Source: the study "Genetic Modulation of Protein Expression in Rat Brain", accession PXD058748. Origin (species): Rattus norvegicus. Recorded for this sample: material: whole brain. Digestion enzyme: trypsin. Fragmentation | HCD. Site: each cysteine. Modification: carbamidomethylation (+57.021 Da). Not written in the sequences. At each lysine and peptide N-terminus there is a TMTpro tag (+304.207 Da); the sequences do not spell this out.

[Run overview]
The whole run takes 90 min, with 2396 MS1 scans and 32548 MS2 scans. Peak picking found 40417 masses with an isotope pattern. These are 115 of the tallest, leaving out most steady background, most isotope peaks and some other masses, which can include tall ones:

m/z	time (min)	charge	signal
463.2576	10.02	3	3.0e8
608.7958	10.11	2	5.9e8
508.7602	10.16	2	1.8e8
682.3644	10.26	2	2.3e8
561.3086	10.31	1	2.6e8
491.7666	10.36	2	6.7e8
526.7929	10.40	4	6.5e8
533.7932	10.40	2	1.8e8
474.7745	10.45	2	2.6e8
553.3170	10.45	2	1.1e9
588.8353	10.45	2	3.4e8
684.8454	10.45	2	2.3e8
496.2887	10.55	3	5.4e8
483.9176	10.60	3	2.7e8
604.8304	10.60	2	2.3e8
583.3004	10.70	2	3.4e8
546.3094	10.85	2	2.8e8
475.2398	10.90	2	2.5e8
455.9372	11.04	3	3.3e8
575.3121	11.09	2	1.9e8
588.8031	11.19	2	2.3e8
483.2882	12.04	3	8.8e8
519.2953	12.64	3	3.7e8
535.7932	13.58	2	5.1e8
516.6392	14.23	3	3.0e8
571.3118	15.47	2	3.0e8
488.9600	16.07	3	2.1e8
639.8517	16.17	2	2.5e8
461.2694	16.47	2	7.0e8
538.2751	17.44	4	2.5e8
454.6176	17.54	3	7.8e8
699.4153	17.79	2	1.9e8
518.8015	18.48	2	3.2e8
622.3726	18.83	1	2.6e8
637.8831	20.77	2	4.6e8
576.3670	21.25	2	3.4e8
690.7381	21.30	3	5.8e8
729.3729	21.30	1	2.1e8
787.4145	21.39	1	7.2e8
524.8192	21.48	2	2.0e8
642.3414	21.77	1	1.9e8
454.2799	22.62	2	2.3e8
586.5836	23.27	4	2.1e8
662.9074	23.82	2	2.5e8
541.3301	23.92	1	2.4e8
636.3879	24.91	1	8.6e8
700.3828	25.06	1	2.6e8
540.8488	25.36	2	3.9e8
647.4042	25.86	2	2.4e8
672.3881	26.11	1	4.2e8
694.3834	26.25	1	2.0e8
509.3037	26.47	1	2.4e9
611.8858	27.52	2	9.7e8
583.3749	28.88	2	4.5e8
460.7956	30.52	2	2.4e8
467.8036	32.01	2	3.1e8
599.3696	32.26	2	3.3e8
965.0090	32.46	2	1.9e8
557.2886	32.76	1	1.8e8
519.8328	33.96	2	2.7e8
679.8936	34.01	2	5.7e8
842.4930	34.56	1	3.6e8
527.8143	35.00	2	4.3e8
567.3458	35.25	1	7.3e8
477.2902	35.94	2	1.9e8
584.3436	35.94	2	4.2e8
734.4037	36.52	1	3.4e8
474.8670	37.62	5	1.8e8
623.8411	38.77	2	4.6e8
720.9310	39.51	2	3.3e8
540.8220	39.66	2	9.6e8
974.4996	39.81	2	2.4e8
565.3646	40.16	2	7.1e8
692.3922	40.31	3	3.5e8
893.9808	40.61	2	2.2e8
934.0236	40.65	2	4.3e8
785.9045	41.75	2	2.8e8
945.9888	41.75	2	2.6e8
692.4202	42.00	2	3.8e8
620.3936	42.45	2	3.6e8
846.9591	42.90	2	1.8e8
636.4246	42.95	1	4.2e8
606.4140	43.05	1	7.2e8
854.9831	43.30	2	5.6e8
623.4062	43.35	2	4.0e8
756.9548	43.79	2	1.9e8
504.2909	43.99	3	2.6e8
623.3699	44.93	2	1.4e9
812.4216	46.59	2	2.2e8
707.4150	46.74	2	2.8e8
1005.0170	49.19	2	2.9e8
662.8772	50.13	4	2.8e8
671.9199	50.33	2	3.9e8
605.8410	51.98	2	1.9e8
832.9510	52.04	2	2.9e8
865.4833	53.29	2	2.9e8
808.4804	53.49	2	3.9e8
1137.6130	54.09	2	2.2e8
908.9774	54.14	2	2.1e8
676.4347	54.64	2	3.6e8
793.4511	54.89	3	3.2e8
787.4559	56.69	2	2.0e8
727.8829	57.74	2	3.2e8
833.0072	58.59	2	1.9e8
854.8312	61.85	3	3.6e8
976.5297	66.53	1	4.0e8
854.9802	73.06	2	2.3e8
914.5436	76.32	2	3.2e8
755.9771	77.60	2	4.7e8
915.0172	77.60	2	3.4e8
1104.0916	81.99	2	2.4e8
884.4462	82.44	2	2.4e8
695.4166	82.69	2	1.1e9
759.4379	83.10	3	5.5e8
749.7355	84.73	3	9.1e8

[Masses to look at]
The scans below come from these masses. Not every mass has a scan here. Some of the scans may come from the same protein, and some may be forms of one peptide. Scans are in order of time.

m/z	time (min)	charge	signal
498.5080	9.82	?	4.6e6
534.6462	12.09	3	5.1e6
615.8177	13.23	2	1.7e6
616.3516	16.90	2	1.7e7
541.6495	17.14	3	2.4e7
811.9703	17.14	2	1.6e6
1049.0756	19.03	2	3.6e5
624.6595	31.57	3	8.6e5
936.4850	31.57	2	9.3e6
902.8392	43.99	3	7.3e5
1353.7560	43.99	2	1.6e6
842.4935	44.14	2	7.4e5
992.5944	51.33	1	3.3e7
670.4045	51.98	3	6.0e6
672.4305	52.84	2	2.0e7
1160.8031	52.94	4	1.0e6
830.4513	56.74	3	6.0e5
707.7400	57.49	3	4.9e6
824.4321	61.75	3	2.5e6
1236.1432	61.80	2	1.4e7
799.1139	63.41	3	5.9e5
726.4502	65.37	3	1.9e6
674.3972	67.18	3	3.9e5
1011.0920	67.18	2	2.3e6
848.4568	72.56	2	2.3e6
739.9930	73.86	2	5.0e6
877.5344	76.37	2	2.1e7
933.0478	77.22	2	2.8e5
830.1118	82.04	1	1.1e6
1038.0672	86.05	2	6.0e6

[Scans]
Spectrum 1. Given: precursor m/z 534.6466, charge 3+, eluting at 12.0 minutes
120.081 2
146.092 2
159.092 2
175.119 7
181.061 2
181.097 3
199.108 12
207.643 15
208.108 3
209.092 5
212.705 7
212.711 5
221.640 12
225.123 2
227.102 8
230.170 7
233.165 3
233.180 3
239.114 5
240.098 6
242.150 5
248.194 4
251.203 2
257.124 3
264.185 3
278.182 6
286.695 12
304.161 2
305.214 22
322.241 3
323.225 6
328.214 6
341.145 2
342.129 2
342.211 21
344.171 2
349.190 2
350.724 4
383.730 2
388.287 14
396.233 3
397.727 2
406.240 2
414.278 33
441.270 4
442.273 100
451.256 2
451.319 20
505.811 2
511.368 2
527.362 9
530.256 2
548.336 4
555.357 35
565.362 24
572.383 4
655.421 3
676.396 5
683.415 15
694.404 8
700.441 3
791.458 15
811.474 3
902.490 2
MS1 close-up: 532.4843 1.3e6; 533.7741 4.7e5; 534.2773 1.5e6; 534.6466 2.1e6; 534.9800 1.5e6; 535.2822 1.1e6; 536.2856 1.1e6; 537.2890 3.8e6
Fragment annotation: b1 = 442.273 | b2 = 555.357 | a1 = 414.278 | y2 = 565.362 | tag ion = 305.214 | b3^2 = 342.211 | y1 = 451.319 | b3 = 683.415 | y4 = 791.458 | b1^2 = 221.640 | int(PE-CO) = 199.108 | a2 = 527.362 | y3 = 694.404 | int(PE) = 227.102 | b2^2 = 278.182 | int(LQ) = 242.150 | int(PE-H2O) = 209.092 | y3-H2O = 676.396 | y2-NH3 = 548.336 | y4^2 = 396.233 | b4 = 811.474 | int(QQ) = 257.124 | a3 = 655.421 | y5-NH3 = 902.490 | b4^2 = 406.240 | y5-H2O^2 = 451.256 | b4-NH3^2 = 397.727 | int(PEN) = 341.145
Matches:
- HLQQPENK (almost certain)
From: Gasdermin domain containing 1 (Predicted), isoform CRA_a (Gsdmd, A6HS22)

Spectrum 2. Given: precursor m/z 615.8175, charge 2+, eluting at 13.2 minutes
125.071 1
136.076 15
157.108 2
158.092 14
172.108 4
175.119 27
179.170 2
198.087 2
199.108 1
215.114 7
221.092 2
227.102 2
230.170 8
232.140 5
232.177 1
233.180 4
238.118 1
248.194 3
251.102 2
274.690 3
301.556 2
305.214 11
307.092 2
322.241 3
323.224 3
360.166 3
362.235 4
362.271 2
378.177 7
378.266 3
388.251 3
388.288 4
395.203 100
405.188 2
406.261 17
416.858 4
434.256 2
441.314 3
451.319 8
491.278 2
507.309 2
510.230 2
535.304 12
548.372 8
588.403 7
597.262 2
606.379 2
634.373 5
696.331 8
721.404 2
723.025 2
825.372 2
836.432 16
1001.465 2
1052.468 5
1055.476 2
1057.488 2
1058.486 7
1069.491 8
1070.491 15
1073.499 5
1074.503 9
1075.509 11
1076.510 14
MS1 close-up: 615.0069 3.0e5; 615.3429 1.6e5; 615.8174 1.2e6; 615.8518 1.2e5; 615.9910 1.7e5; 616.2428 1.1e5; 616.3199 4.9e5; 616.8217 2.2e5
Fragment annotation: y3 = 395.203 | y1 = 175.119 | b1 = 406.261 | b5 = 836.432 | immonium Y = 136.076 | y1-NH3 = 158.092 | b2 = 535.304 | tag ion = 305.214 | y6 = 696.331 | y2-NH3 = 215.114 | y3-NH3 = 378.177 | y2 = 232.140 | b3 = 634.373 | a1 = 378.266 | b4 = 721.404 | int(YG) = 221.092 | y5 = 597.262 | y4 = 510.230 | y1-H2O = 157.108 | a2 = 507.309 | y7 = 825.372 | a3 = 606.379
Matches:
- TEVSDYGR (almost certain)
From: Sterile alpha motif domain containing 9 like (Samd9l, A0A8I6AKY8)

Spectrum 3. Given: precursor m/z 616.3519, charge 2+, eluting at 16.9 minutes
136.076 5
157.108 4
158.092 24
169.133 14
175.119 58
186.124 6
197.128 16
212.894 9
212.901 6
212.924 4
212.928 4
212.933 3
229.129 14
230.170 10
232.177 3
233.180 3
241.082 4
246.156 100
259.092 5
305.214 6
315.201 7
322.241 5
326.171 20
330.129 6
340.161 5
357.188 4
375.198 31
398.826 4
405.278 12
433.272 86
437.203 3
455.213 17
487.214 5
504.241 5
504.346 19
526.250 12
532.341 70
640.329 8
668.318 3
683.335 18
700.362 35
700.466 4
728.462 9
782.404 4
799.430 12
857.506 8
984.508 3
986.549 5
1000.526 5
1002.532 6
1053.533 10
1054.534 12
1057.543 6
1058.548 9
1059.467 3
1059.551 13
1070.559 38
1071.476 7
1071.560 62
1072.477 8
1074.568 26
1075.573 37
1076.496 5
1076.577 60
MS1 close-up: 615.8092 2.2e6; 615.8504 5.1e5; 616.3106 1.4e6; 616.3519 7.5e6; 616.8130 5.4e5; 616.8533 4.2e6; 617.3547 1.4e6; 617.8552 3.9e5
Fragment annotation: y2 = 246.156 | b1 = 433.272 | b2 = 532.341 | y1 = 175.119 | y6 = 700.362 | y3 = 375.198 | y1-NH3 = 158.092 | int(PVE) = 326.171 | a2 = 504.346 | y6-NH3 = 683.335 | int(PVEE) = 455.213 | int(VP) = 197.128 | y2-NH3 = 229.129 | int(VP-CO) = 169.133 | y7 = 799.430 | int(PVEEA) = 526.250 | a1 = 405.278 | b4 = 728.462 | b5 = 857.506 | tag ion = 305.214 | int(EEA) = 330.129 | b6 = 986.549 | y4-NH3 = 487.214 | int(EE) = 259.092 | y4 = 504.241 | y7-NH3 = 782.404 | y3-H2O = 357.188 | int(EE-H2O) = 241.082 | a4 = 700.466 | y1-H2O = 157.108
Matches:
- QVPVEEAR (almost certain)
From: Ras-related protein Ral-B (Ralb, P36860)

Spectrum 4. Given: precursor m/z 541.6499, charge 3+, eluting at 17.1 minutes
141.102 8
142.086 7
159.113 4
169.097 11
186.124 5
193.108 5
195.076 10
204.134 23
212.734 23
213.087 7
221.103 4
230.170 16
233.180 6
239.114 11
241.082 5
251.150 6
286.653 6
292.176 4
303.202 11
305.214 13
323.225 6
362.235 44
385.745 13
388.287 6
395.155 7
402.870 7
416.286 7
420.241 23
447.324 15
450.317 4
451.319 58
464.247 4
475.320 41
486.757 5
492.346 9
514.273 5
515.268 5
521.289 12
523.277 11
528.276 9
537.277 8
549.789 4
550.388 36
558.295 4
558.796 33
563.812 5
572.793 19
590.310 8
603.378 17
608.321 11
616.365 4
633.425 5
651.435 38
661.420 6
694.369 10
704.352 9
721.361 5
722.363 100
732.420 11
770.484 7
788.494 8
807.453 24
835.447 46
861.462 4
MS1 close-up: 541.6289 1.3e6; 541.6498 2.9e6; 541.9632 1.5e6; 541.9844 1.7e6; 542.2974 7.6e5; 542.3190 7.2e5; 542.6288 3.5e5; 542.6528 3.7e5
Fragment annotation: b4 = 722.363 | y1 = 451.319 | b5 = 835.447 | y3 = 651.435 | y2 = 550.388 | a5 = 807.453 | b1 = 420.241 | y4-H2O^2 = 385.745 | tag ion = 305.214 | b2 = 521.289 | int(HT) = 239.114 | b3 = 608.321 | a4 = 694.369 | b4-H2O = 704.352 | b7-H2O^2 = 528.276 | b3-H2O = 590.310 | b7^2 = 537.277 | y4 = 788.494 | y4-H2O = 770.484 | int(LH) = 251.150 | b6^2 = 486.757 | y3-H2O = 633.425 | int(HT-H2O) = 221.103
Matches:
- DTSNLHTVK (almost certain)
From: Neurexin-1 (Nrxn1, Q63372)

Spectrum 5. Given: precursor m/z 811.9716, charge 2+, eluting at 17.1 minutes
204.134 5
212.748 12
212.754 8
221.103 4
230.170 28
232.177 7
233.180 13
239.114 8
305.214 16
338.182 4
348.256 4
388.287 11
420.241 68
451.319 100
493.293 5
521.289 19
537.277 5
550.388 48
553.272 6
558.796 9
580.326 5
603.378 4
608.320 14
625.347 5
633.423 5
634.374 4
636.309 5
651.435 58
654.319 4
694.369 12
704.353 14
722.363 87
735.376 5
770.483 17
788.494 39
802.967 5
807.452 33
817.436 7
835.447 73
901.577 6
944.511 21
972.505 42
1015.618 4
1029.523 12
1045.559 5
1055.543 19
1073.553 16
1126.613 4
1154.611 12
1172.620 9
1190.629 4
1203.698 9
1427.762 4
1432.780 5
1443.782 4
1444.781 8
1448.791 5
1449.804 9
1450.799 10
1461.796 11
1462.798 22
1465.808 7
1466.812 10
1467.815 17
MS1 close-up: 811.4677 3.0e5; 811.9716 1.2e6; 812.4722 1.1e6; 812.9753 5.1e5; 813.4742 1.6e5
Same neutral mass as scan 4, at another charge and at about the same time. Shared peaks include scan 4's b3, b4, b5, b7^2, y1, y2, y3 and y4.
Fragment annotation: y1 = 451.319 | b4 = 722.363 | b5 = 835.447 | b1 = 420.241 | y3 = 651.435 | y2 = 550.388 | b6 = 972.505 | y4 = 788.494 | a5 = 807.452 | a6 = 944.511 | b2 = 521.289 | b7-H2O = 1055.543 | y4-H2O = 770.483 | b7 = 1073.553 | tag ion = 305.214 | b4-H2O = 704.353 | b3 = 608.320 | b8-H2O = 1154.611 | a4 = 694.369 | b8 = 1172.620 | y8 = 1203.698 | int(HT) = 239.114 | b5-H2O = 817.436 | y5 = 901.577 | a3 = 580.326 | a7 = 1045.559 | y3-H2O = 633.423 | prec-H2O^2 = 802.967 | b7^2 = 537.277 | a2 = 493.293 | int(HT-H2O) = 221.103 | y6 = 1015.618 | int(HTV) = 338.182
Matches:
- DTSNLHTVK (almost certain)
From: Neurexin-1 (Nrxn1, Q63372)

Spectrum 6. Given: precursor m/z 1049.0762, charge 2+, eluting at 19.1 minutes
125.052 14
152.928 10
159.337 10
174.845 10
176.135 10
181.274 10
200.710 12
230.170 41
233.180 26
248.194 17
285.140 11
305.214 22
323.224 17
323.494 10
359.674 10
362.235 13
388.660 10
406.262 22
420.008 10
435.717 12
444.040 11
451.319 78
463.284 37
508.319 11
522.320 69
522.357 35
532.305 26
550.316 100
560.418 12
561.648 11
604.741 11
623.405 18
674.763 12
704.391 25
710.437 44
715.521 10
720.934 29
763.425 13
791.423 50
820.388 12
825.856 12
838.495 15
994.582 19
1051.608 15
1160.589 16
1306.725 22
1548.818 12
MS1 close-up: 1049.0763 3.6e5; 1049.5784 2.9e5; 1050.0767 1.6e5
Fragment annotation: b3 = 550.316 | y1 = 451.319 | a3 = 522.320 | b6 = 791.423 | y4 = 710.437 | b2 = 463.284 | y2 = 522.357 | b3-H2O = 532.305 | b5 = 704.391 | tag ion = 305.214 | b1 = 406.262 | y11 = 1306.725 | y7 = 994.582 | y3 = 623.405 | b11 = 1160.589 | y8 = 1051.608 | y5 = 838.495 | a6 = 763.425
Matches:
- TGSPGSPSAGGVQSTAK (almost certain)
From: Cytoplasmic dynein 1 light intermediate chain 2 (Dync1li2, Q62698)

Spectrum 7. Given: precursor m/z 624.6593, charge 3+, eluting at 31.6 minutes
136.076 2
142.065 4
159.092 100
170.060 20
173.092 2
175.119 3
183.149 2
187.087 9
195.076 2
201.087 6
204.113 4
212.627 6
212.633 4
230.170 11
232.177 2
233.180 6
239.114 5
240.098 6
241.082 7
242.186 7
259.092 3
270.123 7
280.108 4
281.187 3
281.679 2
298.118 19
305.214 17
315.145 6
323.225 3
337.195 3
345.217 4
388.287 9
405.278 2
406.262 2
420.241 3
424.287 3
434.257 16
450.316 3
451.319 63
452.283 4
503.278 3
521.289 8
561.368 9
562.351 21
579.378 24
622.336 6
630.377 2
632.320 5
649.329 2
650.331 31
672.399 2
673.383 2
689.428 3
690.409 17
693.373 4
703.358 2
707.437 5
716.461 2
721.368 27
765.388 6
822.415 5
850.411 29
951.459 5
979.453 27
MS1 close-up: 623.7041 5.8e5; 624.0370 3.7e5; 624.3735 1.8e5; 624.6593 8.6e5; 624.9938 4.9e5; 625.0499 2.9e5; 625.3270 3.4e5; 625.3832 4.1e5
Fragment annotation: immonium W = 159.092 | y1 = 451.319 | b3 = 650.331 | b5 = 850.411 | b4 = 721.368 | b6 = 979.453 | y2 = 579.378 | y2-NH3 = 562.351 | tag ion = 305.214 | y3-NH3 = 690.409 | b1 = 434.257 | y2-H2O = 561.368 | b2 = 521.289 | int(EE-H2O) = 241.082 | int(EA) = 201.087 | int(WQ) = 315.145 | a3 = 622.336 | a6 = 951.459 | y3 = 707.437 | a5 = 822.415 | b3-H2O = 632.320 | a4 = 693.373 | int(EE) = 259.092 | y3-H2O = 689.428 | b2-H2O = 503.278 | a1 = 406.262 | int(EA-CO) = 173.092 | b4-H2O = 703.358 | y2-NH3^2 = 281.679
Matches:
- ESEAEEWQQK (almost certain)
From: Moesin, isoform CRA_a (Msn, A6IQ37)

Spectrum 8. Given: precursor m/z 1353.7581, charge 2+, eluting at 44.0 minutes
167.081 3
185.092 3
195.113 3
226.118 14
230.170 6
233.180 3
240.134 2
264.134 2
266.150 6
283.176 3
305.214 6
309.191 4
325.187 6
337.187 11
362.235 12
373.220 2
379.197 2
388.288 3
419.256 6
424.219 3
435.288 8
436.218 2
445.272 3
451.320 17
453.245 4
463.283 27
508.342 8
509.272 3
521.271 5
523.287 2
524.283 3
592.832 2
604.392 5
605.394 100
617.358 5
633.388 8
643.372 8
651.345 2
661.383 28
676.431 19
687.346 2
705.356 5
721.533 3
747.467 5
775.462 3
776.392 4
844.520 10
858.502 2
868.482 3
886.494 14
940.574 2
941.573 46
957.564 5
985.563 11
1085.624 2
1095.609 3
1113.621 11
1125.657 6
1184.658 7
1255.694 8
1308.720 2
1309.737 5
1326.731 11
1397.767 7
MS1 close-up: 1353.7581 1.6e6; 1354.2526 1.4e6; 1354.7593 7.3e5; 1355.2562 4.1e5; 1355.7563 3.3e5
Fragment annotation: y3 = 605.394 | y7 = 941.573 | b4 = 661.383 | b2 = 463.283 | y4 = 676.431 | y1 = 451.320 | b6 = 886.494 | int(PQ) = 226.118 | b1 = 362.235 | b7 = 985.563 | int(PPAA) = 337.187 | b8 = 1113.621 | b11 = 1326.731 | y6 = 844.520 | a2 = 435.288 | y2 = 508.342 | a4 = 633.388 | b10 = 1255.694 | b4-H2O = 643.372 | b9 = 1184.658 | b12 = 1397.767 | tag ion = 305.214 | int(PQV) = 325.187 | y9 = 1125.657 | int(PPA) = 266.150 | a7 = 957.564 | y5 = 747.467 | int(PSPPAA) = 521.271 | y11 = 1309.737 | int(PQVQ) = 453.245 | int(PS-H2O) = 167.081 | int(PP) = 195.113 | b2-H2O = 445.272 | b8-H2O = 1095.609 | b6-H2O = 868.482 | int(PQVQA) = 524.283 | int(PS) = 185.092 | int(PTPQ) = 424.219 | int(PTPQV) = 523.287 | a8 = 1085.624 | int(PSPP) = 379.197 | b11-H2O = 1308.720 | a6 = 858.502 | int(PTPQVQ) = 651.345 | int(AAP) = 240.134
Matches:
- GTPTPQVQAAAAPSPSPPAAPGK (almost certain)
From: LBH domain containing 2 (Lbhd2, A0ABK0LLT7)

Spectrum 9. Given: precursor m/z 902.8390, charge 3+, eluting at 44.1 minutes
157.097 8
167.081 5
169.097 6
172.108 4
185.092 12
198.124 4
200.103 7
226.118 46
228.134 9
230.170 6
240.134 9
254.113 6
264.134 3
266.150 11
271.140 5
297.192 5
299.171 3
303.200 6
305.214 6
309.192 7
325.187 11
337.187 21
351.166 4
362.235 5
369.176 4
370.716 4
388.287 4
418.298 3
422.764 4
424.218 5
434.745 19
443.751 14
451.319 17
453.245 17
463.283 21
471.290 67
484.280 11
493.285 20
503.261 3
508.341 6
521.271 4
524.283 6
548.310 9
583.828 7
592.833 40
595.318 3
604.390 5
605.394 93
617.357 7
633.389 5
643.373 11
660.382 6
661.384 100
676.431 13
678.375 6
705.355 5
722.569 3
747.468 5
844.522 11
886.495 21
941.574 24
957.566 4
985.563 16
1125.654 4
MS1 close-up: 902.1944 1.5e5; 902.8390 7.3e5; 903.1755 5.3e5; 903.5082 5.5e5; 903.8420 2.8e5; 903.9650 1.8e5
The same neutral mass as scan 8, in a different charge state and at about the same time. Recurring here: that scan's y1, y2, y3, y4, y5, y6, y7 and y9.
Fragment annotation: b4 = 661.384 | y3 = 605.394 | y7^2 = 471.290 | int(PQ) = 226.118 | y7 = 941.574 | b2 = 463.283 | b6 = 886.495 | int(PPAA) = 337.187 | y1 = 451.319 | int(PQVQ) = 453.245 | b7 = 985.563 | y4 = 676.431 | int(PS) = 185.092 | int(PPA) = 266.150 | b4-H2O = 643.373 | int(PQV) = 325.187 | y6 = 844.522 | int(QV) = 228.134 | int(AAP) = 240.134 | int(PS-CO) = 157.097 | int(QA) = 200.103 | tag ion = 305.214 | int(AP) = 169.097 | int(PQVQA) = 524.283 | y3^2 = 303.200 | y2 = 508.341 | a4 = 633.389 | int(QAA) = 271.140 | b1 = 362.235 | int(PS-H2O) = 167.081 | int(PTPQ) = 424.218 | y5 = 747.468 | int(PSPS) = 369.176 | y6^2 = 422.764 | a7 = 957.566 | y9 = 1125.654 | int(PSPPAA) = 521.271 | int(QA-CO) = 172.108 | int(PQ-CO) = 198.124 | int(PQVQAA) = 595.318 | int(VQA) = 299.171
Matches:
- GTPTPQVQAAAAPSPSPPAAPGK (almost certain)
From: LBH domain containing 2 (Lbhd2, A0ABK0LLT7)

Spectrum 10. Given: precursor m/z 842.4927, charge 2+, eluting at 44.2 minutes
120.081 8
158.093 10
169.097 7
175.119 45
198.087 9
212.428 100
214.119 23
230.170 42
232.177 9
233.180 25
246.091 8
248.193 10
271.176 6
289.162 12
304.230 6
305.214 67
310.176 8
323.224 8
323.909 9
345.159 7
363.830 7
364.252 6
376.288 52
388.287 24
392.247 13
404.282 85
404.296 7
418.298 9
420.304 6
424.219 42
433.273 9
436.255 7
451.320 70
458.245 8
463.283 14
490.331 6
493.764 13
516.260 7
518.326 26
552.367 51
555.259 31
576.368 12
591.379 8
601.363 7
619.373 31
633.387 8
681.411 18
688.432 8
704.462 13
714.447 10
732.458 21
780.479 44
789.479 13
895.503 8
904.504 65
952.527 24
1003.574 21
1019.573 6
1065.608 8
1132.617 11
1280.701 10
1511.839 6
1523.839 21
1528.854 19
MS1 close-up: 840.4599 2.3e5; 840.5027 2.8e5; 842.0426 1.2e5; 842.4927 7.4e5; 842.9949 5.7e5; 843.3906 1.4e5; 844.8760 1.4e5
Fragment annotation: b1 = 404.282 | y1 = 451.320 | tag ion = 305.214 | b6 = 904.504 | a1 = 376.288 | y2 = 552.367 | y4 = 780.479 | b3 = 619.373 | b2 = 518.326 | y6 = 952.527 | b4 = 732.458 | b7 = 1003.574 | y3 = 681.411 | a4 = 704.462 | b5 = 789.479 | b8 = 1132.617 | y9 = 1280.701 | b4-H2O = 714.447 | y5 = 895.503 | y7 = 1065.608 | a3 = 591.379 | b3-H2O = 601.363 | a2 = 490.331
Matches:
- VNTLGDVETK (almost certain)
From: Sterile alpha motif domain containing 9 like (Samd9l, A0A8I6AKY8)

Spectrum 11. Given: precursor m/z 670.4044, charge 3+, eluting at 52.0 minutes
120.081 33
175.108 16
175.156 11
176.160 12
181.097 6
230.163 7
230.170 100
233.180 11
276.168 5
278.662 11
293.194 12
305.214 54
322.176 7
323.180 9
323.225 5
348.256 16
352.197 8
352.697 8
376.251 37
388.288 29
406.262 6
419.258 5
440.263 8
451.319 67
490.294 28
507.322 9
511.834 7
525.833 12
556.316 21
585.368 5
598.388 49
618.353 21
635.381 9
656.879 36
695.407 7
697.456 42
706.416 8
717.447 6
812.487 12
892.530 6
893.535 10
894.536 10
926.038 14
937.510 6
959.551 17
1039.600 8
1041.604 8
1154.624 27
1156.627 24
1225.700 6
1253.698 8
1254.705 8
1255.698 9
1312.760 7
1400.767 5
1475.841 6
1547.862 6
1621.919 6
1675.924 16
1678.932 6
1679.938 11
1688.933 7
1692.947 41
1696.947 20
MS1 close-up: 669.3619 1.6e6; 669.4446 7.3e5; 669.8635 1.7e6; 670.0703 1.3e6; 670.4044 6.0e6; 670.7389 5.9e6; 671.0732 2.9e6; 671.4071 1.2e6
Fragment annotation: y1 = 451.319 | tag ion = 305.214 | y2 = 598.388 | y3 = 697.456 | b1 = 376.251 | b6^2 = 656.879 | immonium F = 120.081 | b2 = 490.294 | b3 = 618.353 | y5 = 959.551 | a1 = 348.256 | b4^2 = 525.833 | y4 = 812.487 | b7^2 = 706.416 | int(KFD) = 695.407 | b6 = 1312.760
Matches:
- ANQKFDVFK (almost certain)
From: Cystatin-B (Cstb, P01041)

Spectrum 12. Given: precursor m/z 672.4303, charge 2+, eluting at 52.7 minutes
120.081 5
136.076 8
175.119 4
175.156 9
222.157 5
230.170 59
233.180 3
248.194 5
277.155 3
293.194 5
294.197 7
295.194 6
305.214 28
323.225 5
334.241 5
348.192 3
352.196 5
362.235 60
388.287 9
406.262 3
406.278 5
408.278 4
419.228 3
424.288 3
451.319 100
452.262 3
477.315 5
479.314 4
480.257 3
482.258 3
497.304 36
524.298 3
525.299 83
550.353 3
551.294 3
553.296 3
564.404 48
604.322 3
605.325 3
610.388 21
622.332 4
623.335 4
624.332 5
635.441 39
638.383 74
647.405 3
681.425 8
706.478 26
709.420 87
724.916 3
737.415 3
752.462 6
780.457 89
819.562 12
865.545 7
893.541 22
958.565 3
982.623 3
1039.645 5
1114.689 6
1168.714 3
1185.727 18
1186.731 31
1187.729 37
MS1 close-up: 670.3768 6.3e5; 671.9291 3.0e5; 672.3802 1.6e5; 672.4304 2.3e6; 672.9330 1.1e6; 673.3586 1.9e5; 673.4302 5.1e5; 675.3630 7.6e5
Fragment annotation: y1 = 451.319 | b5 = 780.457 | b4 = 709.420 | b2 = 525.299 | b3 = 638.383 | b1 = 362.235 | y2 = 564.404 | y3 = 635.441 | a2 = 497.304 | tag ion = 305.214 | y4 = 706.478 | b6 = 893.541 | a3 = 610.388 | y5 = 819.562 | immonium Y = 136.076 | a4 = 681.425 | a6 = 865.545 | a5 = 752.462 | a1 = 334.241 | y6 = 982.623 | int(YLAA) = 419.228 | int(YL) = 277.155 | int(YLA) = 348.192
Matches:
- GYLAAIK (highly likely)
From: Amphiphysin (Amph, O08838)

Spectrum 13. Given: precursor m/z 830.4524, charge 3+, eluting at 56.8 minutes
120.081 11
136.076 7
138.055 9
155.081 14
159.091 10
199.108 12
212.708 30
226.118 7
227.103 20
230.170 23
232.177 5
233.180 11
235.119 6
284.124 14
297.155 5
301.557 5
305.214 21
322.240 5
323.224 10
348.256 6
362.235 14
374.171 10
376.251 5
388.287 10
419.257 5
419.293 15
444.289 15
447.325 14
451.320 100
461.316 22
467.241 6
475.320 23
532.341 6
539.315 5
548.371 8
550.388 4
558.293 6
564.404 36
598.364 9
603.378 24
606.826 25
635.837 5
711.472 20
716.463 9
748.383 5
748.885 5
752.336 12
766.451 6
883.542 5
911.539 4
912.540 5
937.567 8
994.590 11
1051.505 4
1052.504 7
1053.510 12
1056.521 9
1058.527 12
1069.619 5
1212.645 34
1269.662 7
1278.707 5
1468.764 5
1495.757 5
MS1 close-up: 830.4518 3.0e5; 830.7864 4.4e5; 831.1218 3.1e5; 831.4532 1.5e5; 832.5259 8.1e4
Fragment annotation: y1 = 451.320 | y2 = 564.404 | b8 = 1212.645 | b8^2 = 606.826 | b1 = 461.316 | tag ion = 305.214 | y3 = 711.472 | int(GPE) = 284.124 | y6 = 994.590 | immonium F = 120.081 | immonium W = 159.091 | int(PEF) = 374.171 | b3-NH3 = 598.364 | y5 = 937.567 | b9 = 1269.662 | int(GPA) = 226.118 | b5-NH3 = 766.451 | b11^2 13C = 748.885 | b11 = 1495.757 | int(PAQ) = 297.155 | b11^2 = 748.383 | a6 = 883.542 | b6 13C = 912.540 | b6 = 911.539
Matches:
- RPGPAQWDGPEGPEFLK (almost certain)
From: FLYWCH-type zinc finger-containing protein 1 (Flywch1, F7FDF2)

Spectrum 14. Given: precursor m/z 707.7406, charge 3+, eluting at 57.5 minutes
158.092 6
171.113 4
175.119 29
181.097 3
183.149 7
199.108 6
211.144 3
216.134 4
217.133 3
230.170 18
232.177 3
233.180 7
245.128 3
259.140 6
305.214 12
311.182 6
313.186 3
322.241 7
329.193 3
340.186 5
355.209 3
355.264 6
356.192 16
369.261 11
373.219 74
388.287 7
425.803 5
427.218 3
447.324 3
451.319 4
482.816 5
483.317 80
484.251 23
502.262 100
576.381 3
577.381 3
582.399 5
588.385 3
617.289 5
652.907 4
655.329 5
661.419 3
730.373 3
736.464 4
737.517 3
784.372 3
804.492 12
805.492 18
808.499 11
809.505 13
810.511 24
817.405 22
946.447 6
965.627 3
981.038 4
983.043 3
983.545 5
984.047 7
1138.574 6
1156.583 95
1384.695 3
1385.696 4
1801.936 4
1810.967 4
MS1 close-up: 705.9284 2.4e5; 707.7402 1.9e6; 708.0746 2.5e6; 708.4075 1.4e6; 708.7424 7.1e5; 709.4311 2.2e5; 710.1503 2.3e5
Fragment annotation: y4 = 502.262 | y10 = 1156.583 | b3^2 = 483.317 | y3 = 373.219 | y1 = 175.119 | y4-H2O = 484.251 | y7 = 817.405 | y3-NH3 = 356.192 | tag ion = 305.214 | b1^2 = 369.261 | int(PL-CO) = 183.149 | y2-NH3 = 259.140 | int(PT) = 199.108 | y1-NH3 = 158.092 | y8 = 946.447 | y10-H2O = 1138.574 | int(PLE) = 340.186 | y5 = 617.289 | b2^2 = 425.803 | int(PLESLD) = 655.329 | b6^2 = 652.907 | y12 13C = 1385.696 | int(PT-CO) = 171.113 | b3 = 965.627 | int(PL) = 211.144 | y6 = 730.373 | int(PLES) = 427.218 | y3-H2O = 355.209 | b5^2 = 588.385 | int(PT-H2O) = 181.097 | y12 = 1384.695 | b1 = 737.517
Matches:
- KLDPLESLDEPTR (almost certain)
From: Zinc finger ZZ-type and EF-hand domain containing 1 (Zzef1, D3ZG78)

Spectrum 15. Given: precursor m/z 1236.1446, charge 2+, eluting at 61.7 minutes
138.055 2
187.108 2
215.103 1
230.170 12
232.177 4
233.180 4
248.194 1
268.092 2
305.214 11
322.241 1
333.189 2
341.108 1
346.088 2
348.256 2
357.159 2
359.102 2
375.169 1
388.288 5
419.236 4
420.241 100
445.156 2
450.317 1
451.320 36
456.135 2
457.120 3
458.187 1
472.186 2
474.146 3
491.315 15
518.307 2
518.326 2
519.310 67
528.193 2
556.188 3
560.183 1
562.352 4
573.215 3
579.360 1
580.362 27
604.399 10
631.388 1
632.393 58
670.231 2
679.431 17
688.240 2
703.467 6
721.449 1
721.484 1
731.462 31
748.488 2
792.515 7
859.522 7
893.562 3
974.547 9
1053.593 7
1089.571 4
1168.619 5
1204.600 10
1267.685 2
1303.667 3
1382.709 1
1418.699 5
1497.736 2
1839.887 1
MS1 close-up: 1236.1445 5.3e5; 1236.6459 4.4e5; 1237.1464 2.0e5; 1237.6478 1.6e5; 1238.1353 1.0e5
Fragment annotation: b1 = 420.241 | b2 = 519.310 | b3 = 632.393 | y1 = 451.320 | b4 = 731.462 | y2 = 580.362 | y3 = 679.431 | a2 = 491.315 | tag ion = 305.214 | b8 = 1204.600 | a3 = 604.399 | b6 = 974.547 | y6 = 1053.593 | b5 = 859.522 | y4 = 792.515 | a4 = 703.467 | b10 = 1418.699 | y7 = 1168.619 | b7 = 1089.571 | y2-H2O = 562.352 | y5 = 893.562 | int(QDDD) = 474.146 | b9 = 1303.667 | int(DDD) = 346.088 | int(DV-CO) = 187.108 | int(DDDV) = 445.156 | y8 = 1267.685 | y10 = 1497.736 | int(CTL-H2O) = 357.159 | y9 = 1382.709 | y13 = 1839.887 | int(VQDD) = 458.187 | int(CTL) = 375.169 | int(DV) = 215.103
Matches:
- DVIVQDDDVDCTLVEK (almost certain)
From: Protein kinase C gamma type (Prkcg, P63319)

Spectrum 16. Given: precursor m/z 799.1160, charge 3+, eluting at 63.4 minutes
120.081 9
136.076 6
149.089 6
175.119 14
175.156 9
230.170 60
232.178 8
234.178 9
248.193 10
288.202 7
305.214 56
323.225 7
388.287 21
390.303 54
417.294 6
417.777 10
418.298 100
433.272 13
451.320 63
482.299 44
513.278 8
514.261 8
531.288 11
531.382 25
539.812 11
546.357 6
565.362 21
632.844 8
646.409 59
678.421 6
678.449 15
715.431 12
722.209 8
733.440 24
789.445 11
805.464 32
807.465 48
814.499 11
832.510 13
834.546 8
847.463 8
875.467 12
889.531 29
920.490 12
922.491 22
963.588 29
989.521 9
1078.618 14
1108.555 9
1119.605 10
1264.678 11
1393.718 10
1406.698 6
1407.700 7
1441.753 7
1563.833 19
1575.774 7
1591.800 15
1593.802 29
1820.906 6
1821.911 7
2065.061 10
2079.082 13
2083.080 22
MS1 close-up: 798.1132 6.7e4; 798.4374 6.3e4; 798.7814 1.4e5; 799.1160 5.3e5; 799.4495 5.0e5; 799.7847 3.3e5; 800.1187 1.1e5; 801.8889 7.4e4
Fragment annotation: b1 = 418.298 | y1 = 451.320 | b3 = 646.409 | tag ion = 305.214 | a1 = 390.303 | y5^2 = 482.299 | y5 = 963.588 | b6 = 889.531 | b2 = 531.382 | b4 = 733.440 | y2 = 565.362 | y11 = 1563.833 | y3 = 678.449 | y6 = 1078.618 | b5 = 832.510 | b4-H2O = 715.431 | y13^2 = 875.467 | y8 = 1264.678 | y6^2 = 539.812 | b5-H2O = 814.499 | y4^2 = 417.777 | y9 = 1393.718 | y15^2 = 989.521 | y8^2 = 632.844 | int(ERLN) = 513.278 | y4 = 834.546 | int(DERL) = 514.261
Matches:
- ILDSVGIEADDERLNK (almost certain)
From: Large ribosomal subunit protein P2 (Rplp2, P02401)

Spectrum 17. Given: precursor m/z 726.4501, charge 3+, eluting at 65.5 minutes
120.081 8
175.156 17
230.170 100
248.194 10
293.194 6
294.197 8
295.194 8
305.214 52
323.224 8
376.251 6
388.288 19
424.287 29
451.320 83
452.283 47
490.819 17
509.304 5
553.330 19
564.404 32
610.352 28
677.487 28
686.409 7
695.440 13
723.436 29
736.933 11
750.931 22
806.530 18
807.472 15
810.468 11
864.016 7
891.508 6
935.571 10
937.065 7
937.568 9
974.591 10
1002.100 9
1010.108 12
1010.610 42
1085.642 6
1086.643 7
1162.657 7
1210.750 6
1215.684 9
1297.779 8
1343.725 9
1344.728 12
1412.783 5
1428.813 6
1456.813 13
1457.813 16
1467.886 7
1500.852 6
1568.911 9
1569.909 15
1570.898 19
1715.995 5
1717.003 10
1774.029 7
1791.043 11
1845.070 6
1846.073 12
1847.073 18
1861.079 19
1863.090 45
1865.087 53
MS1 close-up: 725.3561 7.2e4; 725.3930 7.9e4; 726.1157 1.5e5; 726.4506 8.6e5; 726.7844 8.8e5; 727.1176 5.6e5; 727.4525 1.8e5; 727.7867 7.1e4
Fragment annotation: y1 = 451.320 | tag ion = 305.214 | b1 = 452.283 | y2 = 564.404 | a1 = 424.287 | b4 = 723.436 | y3 = 677.487 | b3 = 610.352 | b8^2 = 750.931 | b2 = 553.330 | y4 = 806.530 | b9^2 = 807.472 | a4 = 695.440 | b5 = 810.468 | y5 = 935.571 | immonium F = 120.081 | b10^2 = 864.016 | b7^2 = 686.409 | b8 = 1500.852
Matches:
- FTGLSKEELLK (almost certain)
From: Amino acid transporter heavy chain SLC3A2 (Slc3a2, Q794F9)

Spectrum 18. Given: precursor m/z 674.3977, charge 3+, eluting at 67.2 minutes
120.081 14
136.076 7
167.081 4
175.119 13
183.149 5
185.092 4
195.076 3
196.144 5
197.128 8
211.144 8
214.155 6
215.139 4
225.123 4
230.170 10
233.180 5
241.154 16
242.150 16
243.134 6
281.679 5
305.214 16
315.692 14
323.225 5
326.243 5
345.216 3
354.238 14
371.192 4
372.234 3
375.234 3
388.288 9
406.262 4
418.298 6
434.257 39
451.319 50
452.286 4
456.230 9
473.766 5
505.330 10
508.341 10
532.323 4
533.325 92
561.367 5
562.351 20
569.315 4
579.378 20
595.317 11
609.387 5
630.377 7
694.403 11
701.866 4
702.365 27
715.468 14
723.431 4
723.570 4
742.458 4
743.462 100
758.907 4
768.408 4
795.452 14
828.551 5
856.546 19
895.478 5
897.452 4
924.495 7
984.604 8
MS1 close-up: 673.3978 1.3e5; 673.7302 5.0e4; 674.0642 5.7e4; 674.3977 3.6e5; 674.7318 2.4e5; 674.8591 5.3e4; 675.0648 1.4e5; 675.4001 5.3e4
Fragment annotation: b4 = 743.462 | b2 = 533.325 | y1 = 451.319 | b1 = 434.257 | y2-NH3 = 562.351 | y2 = 579.378 | b5 = 856.546 | tag ion = 305.214 | int(IQ) = 242.150 | y4 = 795.452 | a4 = 715.468 | y3 = 694.403 | a2 = 505.330 | int(VP) = 197.128 | int(PL) = 211.144 | b6 = 984.604 | y5 = 924.495 | b3 = 630.377 | int(IE) = 243.134 | int(IQ-CO) = 214.155 | y2-H2O = 561.367 | int(PL-CO) = 183.149 | y2-NH3^2 = 281.679 | a5 = 828.551 | int(PLIQ) = 452.286 | int(IE-CO) = 215.139 | int(QIE) = 371.192 | int(IE-H2O) = 225.123 | a1 = 406.262
Matches:
- EVPLIQIETDQK (almost certain)
From: A-kinase anchor protein SPHKAP (Sphkap, P0C6C0)

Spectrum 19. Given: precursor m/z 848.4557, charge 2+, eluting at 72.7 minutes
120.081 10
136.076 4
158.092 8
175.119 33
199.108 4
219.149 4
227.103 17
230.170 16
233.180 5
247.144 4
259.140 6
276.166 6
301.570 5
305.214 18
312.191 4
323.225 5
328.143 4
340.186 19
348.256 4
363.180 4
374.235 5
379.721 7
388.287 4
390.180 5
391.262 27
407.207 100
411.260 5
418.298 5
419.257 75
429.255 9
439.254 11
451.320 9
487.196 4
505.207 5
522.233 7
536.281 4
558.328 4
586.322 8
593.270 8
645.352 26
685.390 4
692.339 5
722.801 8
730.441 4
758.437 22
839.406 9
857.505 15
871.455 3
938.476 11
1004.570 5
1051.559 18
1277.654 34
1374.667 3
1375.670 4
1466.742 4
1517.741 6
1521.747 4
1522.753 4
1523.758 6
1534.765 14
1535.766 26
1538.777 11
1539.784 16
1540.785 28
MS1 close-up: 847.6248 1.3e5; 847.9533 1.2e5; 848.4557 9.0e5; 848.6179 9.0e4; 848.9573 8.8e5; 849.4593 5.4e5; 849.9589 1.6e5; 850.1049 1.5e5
Fragment annotation: y3 = 407.207 | b1 = 419.257 | y11 = 1277.654 | y1 = 175.119 | a1 = 391.262 | b3 = 645.352 | b4 = 758.437 | int(PEI) = 340.186 | tag ion = 305.214 | y9 = 1051.559 | int(PE) = 227.103 | b5 = 857.505 | int(PEIV) = 439.254 | y8 = 938.476 | immonium F = 120.081 | y7 = 839.406 | y1-NH3 = 158.092 | y5 = 593.270 | int(PEIVF) = 586.322 | y4 = 522.233 | y2 = 276.166 | y2-NH3 = 259.140 | y4-NH3 = 505.207 | y6 = 692.339 | y3-NH3 = 390.180 | b6 = 1004.570 | a4 = 730.441 | int(VF) = 247.144 | int(PE-CO) = 199.108 | int(VF-CO) = 219.149 | int(PEIVFV) = 685.390
Matches:
- NPEIVFVADMTR (almost certain)
From: Vacuolar protein sorting 13 homolog A (Vps13a, A0A8I5ZVN0)

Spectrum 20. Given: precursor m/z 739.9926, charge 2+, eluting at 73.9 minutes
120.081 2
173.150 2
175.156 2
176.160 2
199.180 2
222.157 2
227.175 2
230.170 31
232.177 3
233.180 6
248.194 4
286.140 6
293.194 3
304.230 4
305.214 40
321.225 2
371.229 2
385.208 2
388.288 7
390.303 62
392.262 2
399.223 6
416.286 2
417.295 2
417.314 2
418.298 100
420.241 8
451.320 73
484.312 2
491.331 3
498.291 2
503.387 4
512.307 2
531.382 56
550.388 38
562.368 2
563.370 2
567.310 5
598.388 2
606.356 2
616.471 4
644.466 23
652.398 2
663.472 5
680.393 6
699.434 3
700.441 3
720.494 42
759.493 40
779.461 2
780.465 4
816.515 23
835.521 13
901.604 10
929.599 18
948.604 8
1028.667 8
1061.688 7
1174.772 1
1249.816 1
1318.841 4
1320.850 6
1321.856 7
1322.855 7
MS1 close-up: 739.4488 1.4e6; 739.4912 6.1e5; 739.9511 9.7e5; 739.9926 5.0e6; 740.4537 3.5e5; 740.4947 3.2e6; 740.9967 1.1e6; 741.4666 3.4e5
Fragment annotation: b1 = 418.298 | y1 = 451.320 | a1 = 390.303 | b2 = 531.382 | y4 = 720.494 | tag ion = 305.214 | b4 = 759.493 | y2 = 550.388 | b3 = 644.466 | b5 = 816.515 | b6 = 929.599 | y5 = 835.521 | a6 = 901.604 | y6 = 948.604 | b7 = 1028.667 | y7 = 1061.688 | int(IDG) = 286.140 | int(LIDG) = 399.223 | y3 = 663.472 | a2 = 503.387 | a3 = 616.471 | int(LI-CO) = 199.180 | int(LI) = 227.175 | int(DGIV) = 385.208
Matches:
- ILIDGIVK (almost certain)
From: Sodium channel regulatory subunit beta-4 (Scn4b, Q7M730)

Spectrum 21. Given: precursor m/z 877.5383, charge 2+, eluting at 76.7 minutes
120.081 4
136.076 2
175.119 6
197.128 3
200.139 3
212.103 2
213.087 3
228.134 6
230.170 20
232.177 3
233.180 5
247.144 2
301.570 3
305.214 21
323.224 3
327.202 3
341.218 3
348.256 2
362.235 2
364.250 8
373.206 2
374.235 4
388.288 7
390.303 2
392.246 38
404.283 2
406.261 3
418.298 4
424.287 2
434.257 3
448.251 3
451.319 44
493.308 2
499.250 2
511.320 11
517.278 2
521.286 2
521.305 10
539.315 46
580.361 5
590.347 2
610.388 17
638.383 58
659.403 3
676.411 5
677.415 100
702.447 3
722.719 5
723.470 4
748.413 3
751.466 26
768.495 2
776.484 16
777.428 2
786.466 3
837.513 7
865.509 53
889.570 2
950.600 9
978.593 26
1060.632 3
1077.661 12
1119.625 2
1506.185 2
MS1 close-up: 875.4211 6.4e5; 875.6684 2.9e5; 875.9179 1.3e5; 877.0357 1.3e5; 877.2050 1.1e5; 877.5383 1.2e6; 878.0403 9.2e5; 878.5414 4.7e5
Fragment annotation: y3 = 677.415 | b3 = 638.383 | b5 = 865.509 | b2 = 539.315 | y1 = 451.319 | b1 = 392.246 | b4 = 751.466 | b6 = 978.593 | tag ion = 305.214 | a3 = 610.388 | y4 = 776.484 | b7 = 1077.661 | a2 = 511.320 | b2-H2O = 521.305 | a6 = 950.600 | a1 = 364.250 | a5 = 837.513 | int(IN) = 228.134 | y2 = 580.361 | immonium F = 120.081 | a4 = 723.470 | int(VP) = 197.128 | y3-H2O = 659.403 | int(IN-CO) = 200.139 | b7-NH3 = 1060.632 | int(INI) = 341.218 | int(VIN) = 327.202 | y5 = 889.570 | y6-H2O^2 = 493.308 | int(FV) = 247.144
Matches:
- SFVINIVPEK (almost certain)
From: Vacuolar protein sorting 13 homolog A (Vps13a, A0A8I5ZVN0)

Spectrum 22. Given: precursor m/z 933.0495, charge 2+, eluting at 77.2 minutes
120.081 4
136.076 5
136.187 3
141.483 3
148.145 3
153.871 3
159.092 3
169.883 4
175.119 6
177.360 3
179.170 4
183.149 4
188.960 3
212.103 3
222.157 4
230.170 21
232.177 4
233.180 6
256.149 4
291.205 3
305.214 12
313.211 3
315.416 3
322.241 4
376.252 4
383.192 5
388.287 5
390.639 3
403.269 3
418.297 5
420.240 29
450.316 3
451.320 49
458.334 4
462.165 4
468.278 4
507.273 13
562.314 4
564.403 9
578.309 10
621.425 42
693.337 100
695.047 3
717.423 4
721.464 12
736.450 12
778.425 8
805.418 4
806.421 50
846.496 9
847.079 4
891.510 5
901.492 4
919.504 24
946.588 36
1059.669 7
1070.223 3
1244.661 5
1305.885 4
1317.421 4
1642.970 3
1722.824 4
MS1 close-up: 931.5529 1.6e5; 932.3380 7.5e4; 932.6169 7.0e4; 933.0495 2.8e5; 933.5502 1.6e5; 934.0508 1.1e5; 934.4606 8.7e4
Fragment annotation: b4 = 693.337 | b5 = 806.421 | y1 = 451.320 | y3 = 621.425 | y6 = 946.588 | b1 = 420.240 | b6 = 919.504 | b2 = 507.273 | y4 = 736.450 | tag ion = 305.214 | b3 = 578.309 | y2 = 564.403 | a5 = 778.425 | y7 = 1059.669 | a6 = 891.510 | b9 = 1244.661 | int(PLDG) = 383.192 | b6-H2O = 901.492
Matches:
- DSADLLPLDGLK (almost certain)
From: Nuclear receptor interacting protein 3 (Nrip3, D4A2K5)

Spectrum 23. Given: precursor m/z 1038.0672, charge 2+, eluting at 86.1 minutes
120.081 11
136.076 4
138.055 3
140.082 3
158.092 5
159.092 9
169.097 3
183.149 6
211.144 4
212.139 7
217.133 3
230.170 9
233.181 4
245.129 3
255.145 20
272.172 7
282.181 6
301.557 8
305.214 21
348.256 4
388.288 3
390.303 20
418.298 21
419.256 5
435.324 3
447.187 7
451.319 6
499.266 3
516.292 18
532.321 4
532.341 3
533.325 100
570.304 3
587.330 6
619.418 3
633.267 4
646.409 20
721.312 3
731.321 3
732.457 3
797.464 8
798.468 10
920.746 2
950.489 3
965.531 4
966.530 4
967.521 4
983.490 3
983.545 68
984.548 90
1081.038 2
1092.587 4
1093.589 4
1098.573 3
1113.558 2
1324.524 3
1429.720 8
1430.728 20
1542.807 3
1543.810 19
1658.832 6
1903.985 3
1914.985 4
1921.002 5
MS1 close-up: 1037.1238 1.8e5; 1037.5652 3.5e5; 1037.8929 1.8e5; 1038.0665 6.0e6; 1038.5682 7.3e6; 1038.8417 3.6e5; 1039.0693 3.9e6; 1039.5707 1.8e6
Fragment annotation: b2 = 533.325 | y8 = 983.545 | b1 = 418.298 | tag ion = 305.214 | b3 = 646.409 | y2-NH3 = 255.145 | a1 = 390.303 | y4 = 516.292 | immonium F = 120.081 | immonium W = 159.092 | y7 = 797.464 | y12 = 1429.720 | int(PSFD) = 447.187 | y2 = 272.172 | int(PIA) = 282.181 | int(IP-CO) = 183.149 | y5 = 587.330 | y1-NH3 = 158.092 | b7 13C = 1093.589 | int(IP) = 211.144 | int(PSFDW) = 633.267 | b7 = 1092.587 | y5-NH3 = 570.304 | int(PF) = 245.129 | y4-NH3 = 499.266 | y9 = 1098.573 | y13 = 1542.807 | int(AP) = 169.097 | int(PF-CO) = 217.133
Matches:
- IDIPSFDWPIAPFPR (almost certain)
From: 4-aminobutyrate aminotransferase, mitochondrial (Abat, P50554)

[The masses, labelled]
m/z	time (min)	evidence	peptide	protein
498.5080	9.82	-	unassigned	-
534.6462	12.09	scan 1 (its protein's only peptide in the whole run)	HLQQPENK	Gsdmd (rests on one peptide)
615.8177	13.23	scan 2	TEVSDYGR	Samd9l
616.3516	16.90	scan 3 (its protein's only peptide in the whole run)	QVPVEEAR	Ralb (rests on one peptide)
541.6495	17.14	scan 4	DTSNLHTVK	Nrxn1
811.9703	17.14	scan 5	DTSNLHTVK	Nrxn1
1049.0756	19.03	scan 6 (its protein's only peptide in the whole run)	TGSPGSPSAGGVQSTAK	Dync1li2 (rests on one peptide)
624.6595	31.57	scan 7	ESEAEEWQQK	Msn
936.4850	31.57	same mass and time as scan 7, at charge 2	ESEAEEWQQK	Msn
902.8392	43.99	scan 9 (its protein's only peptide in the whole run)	GTPTPQVQAAAAPSPSPPAAPGK	Lbhd2 (rests on one peptide)
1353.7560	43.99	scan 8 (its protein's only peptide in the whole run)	GTPTPQVQAAAAPSPSPPAAPGK	Lbhd2 (rests on one peptide)
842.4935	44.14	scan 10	VNTLGDVETK	Samd9l
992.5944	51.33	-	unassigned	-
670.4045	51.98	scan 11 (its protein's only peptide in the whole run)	ANQKFDVFK	Cstb (rests on one peptide)
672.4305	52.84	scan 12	GYLAAIK	Amph
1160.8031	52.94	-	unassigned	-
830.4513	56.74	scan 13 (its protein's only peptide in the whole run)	RPGPAQWDGPEGPEFLK	Flywch1 (rests on one peptide)
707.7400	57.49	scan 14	KLDPLESLDEPTR	Zzef1
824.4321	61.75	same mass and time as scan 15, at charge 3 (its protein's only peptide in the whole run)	DVIVQDDDVDCTLVEK	Prkcg (rests on one peptide)
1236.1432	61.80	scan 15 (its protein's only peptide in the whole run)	DVIVQDDDVDCTLVEK	Prkcg (rests on one peptide)
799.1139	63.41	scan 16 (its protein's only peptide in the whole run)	ILDSVGIEADDERLNK	Rplp2 (rests on one peptide)
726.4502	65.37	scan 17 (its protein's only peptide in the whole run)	FTGLSKEELLK	Slc3a2 (rests on one peptide)
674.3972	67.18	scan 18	EVPLIQIETDQK	Sphkap
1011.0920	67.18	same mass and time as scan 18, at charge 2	EVPLIQIETDQK	Sphkap
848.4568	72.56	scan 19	NPEIVFVADMTR	Vps13a
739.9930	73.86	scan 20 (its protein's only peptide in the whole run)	ILIDGIVK	Scn4b (rests on one peptide)
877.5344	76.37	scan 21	SFVINIVPEK	Vps13a
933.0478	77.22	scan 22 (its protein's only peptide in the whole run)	DSADLLPLDGLK	Nrip3 (rests on one peptide)
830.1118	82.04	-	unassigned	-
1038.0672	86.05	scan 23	IDIPSFDWPIAPFPR	Abat

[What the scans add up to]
- Scans 2 and 10: 2 peptides of Sterile alpha motif domain containing 9 like (Samd9l, A0A8I6AKY8). These scans cover residues 135-144 and 964-971 of its 1574 residues.
- Scans 19 and 21: 2 peptides of Vacuolar protein sorting 13 homolog A (Vps13a, A0A8I5ZVN0). These scans cover residues 1553-1564 and 2069-2078 of its 3456 residues.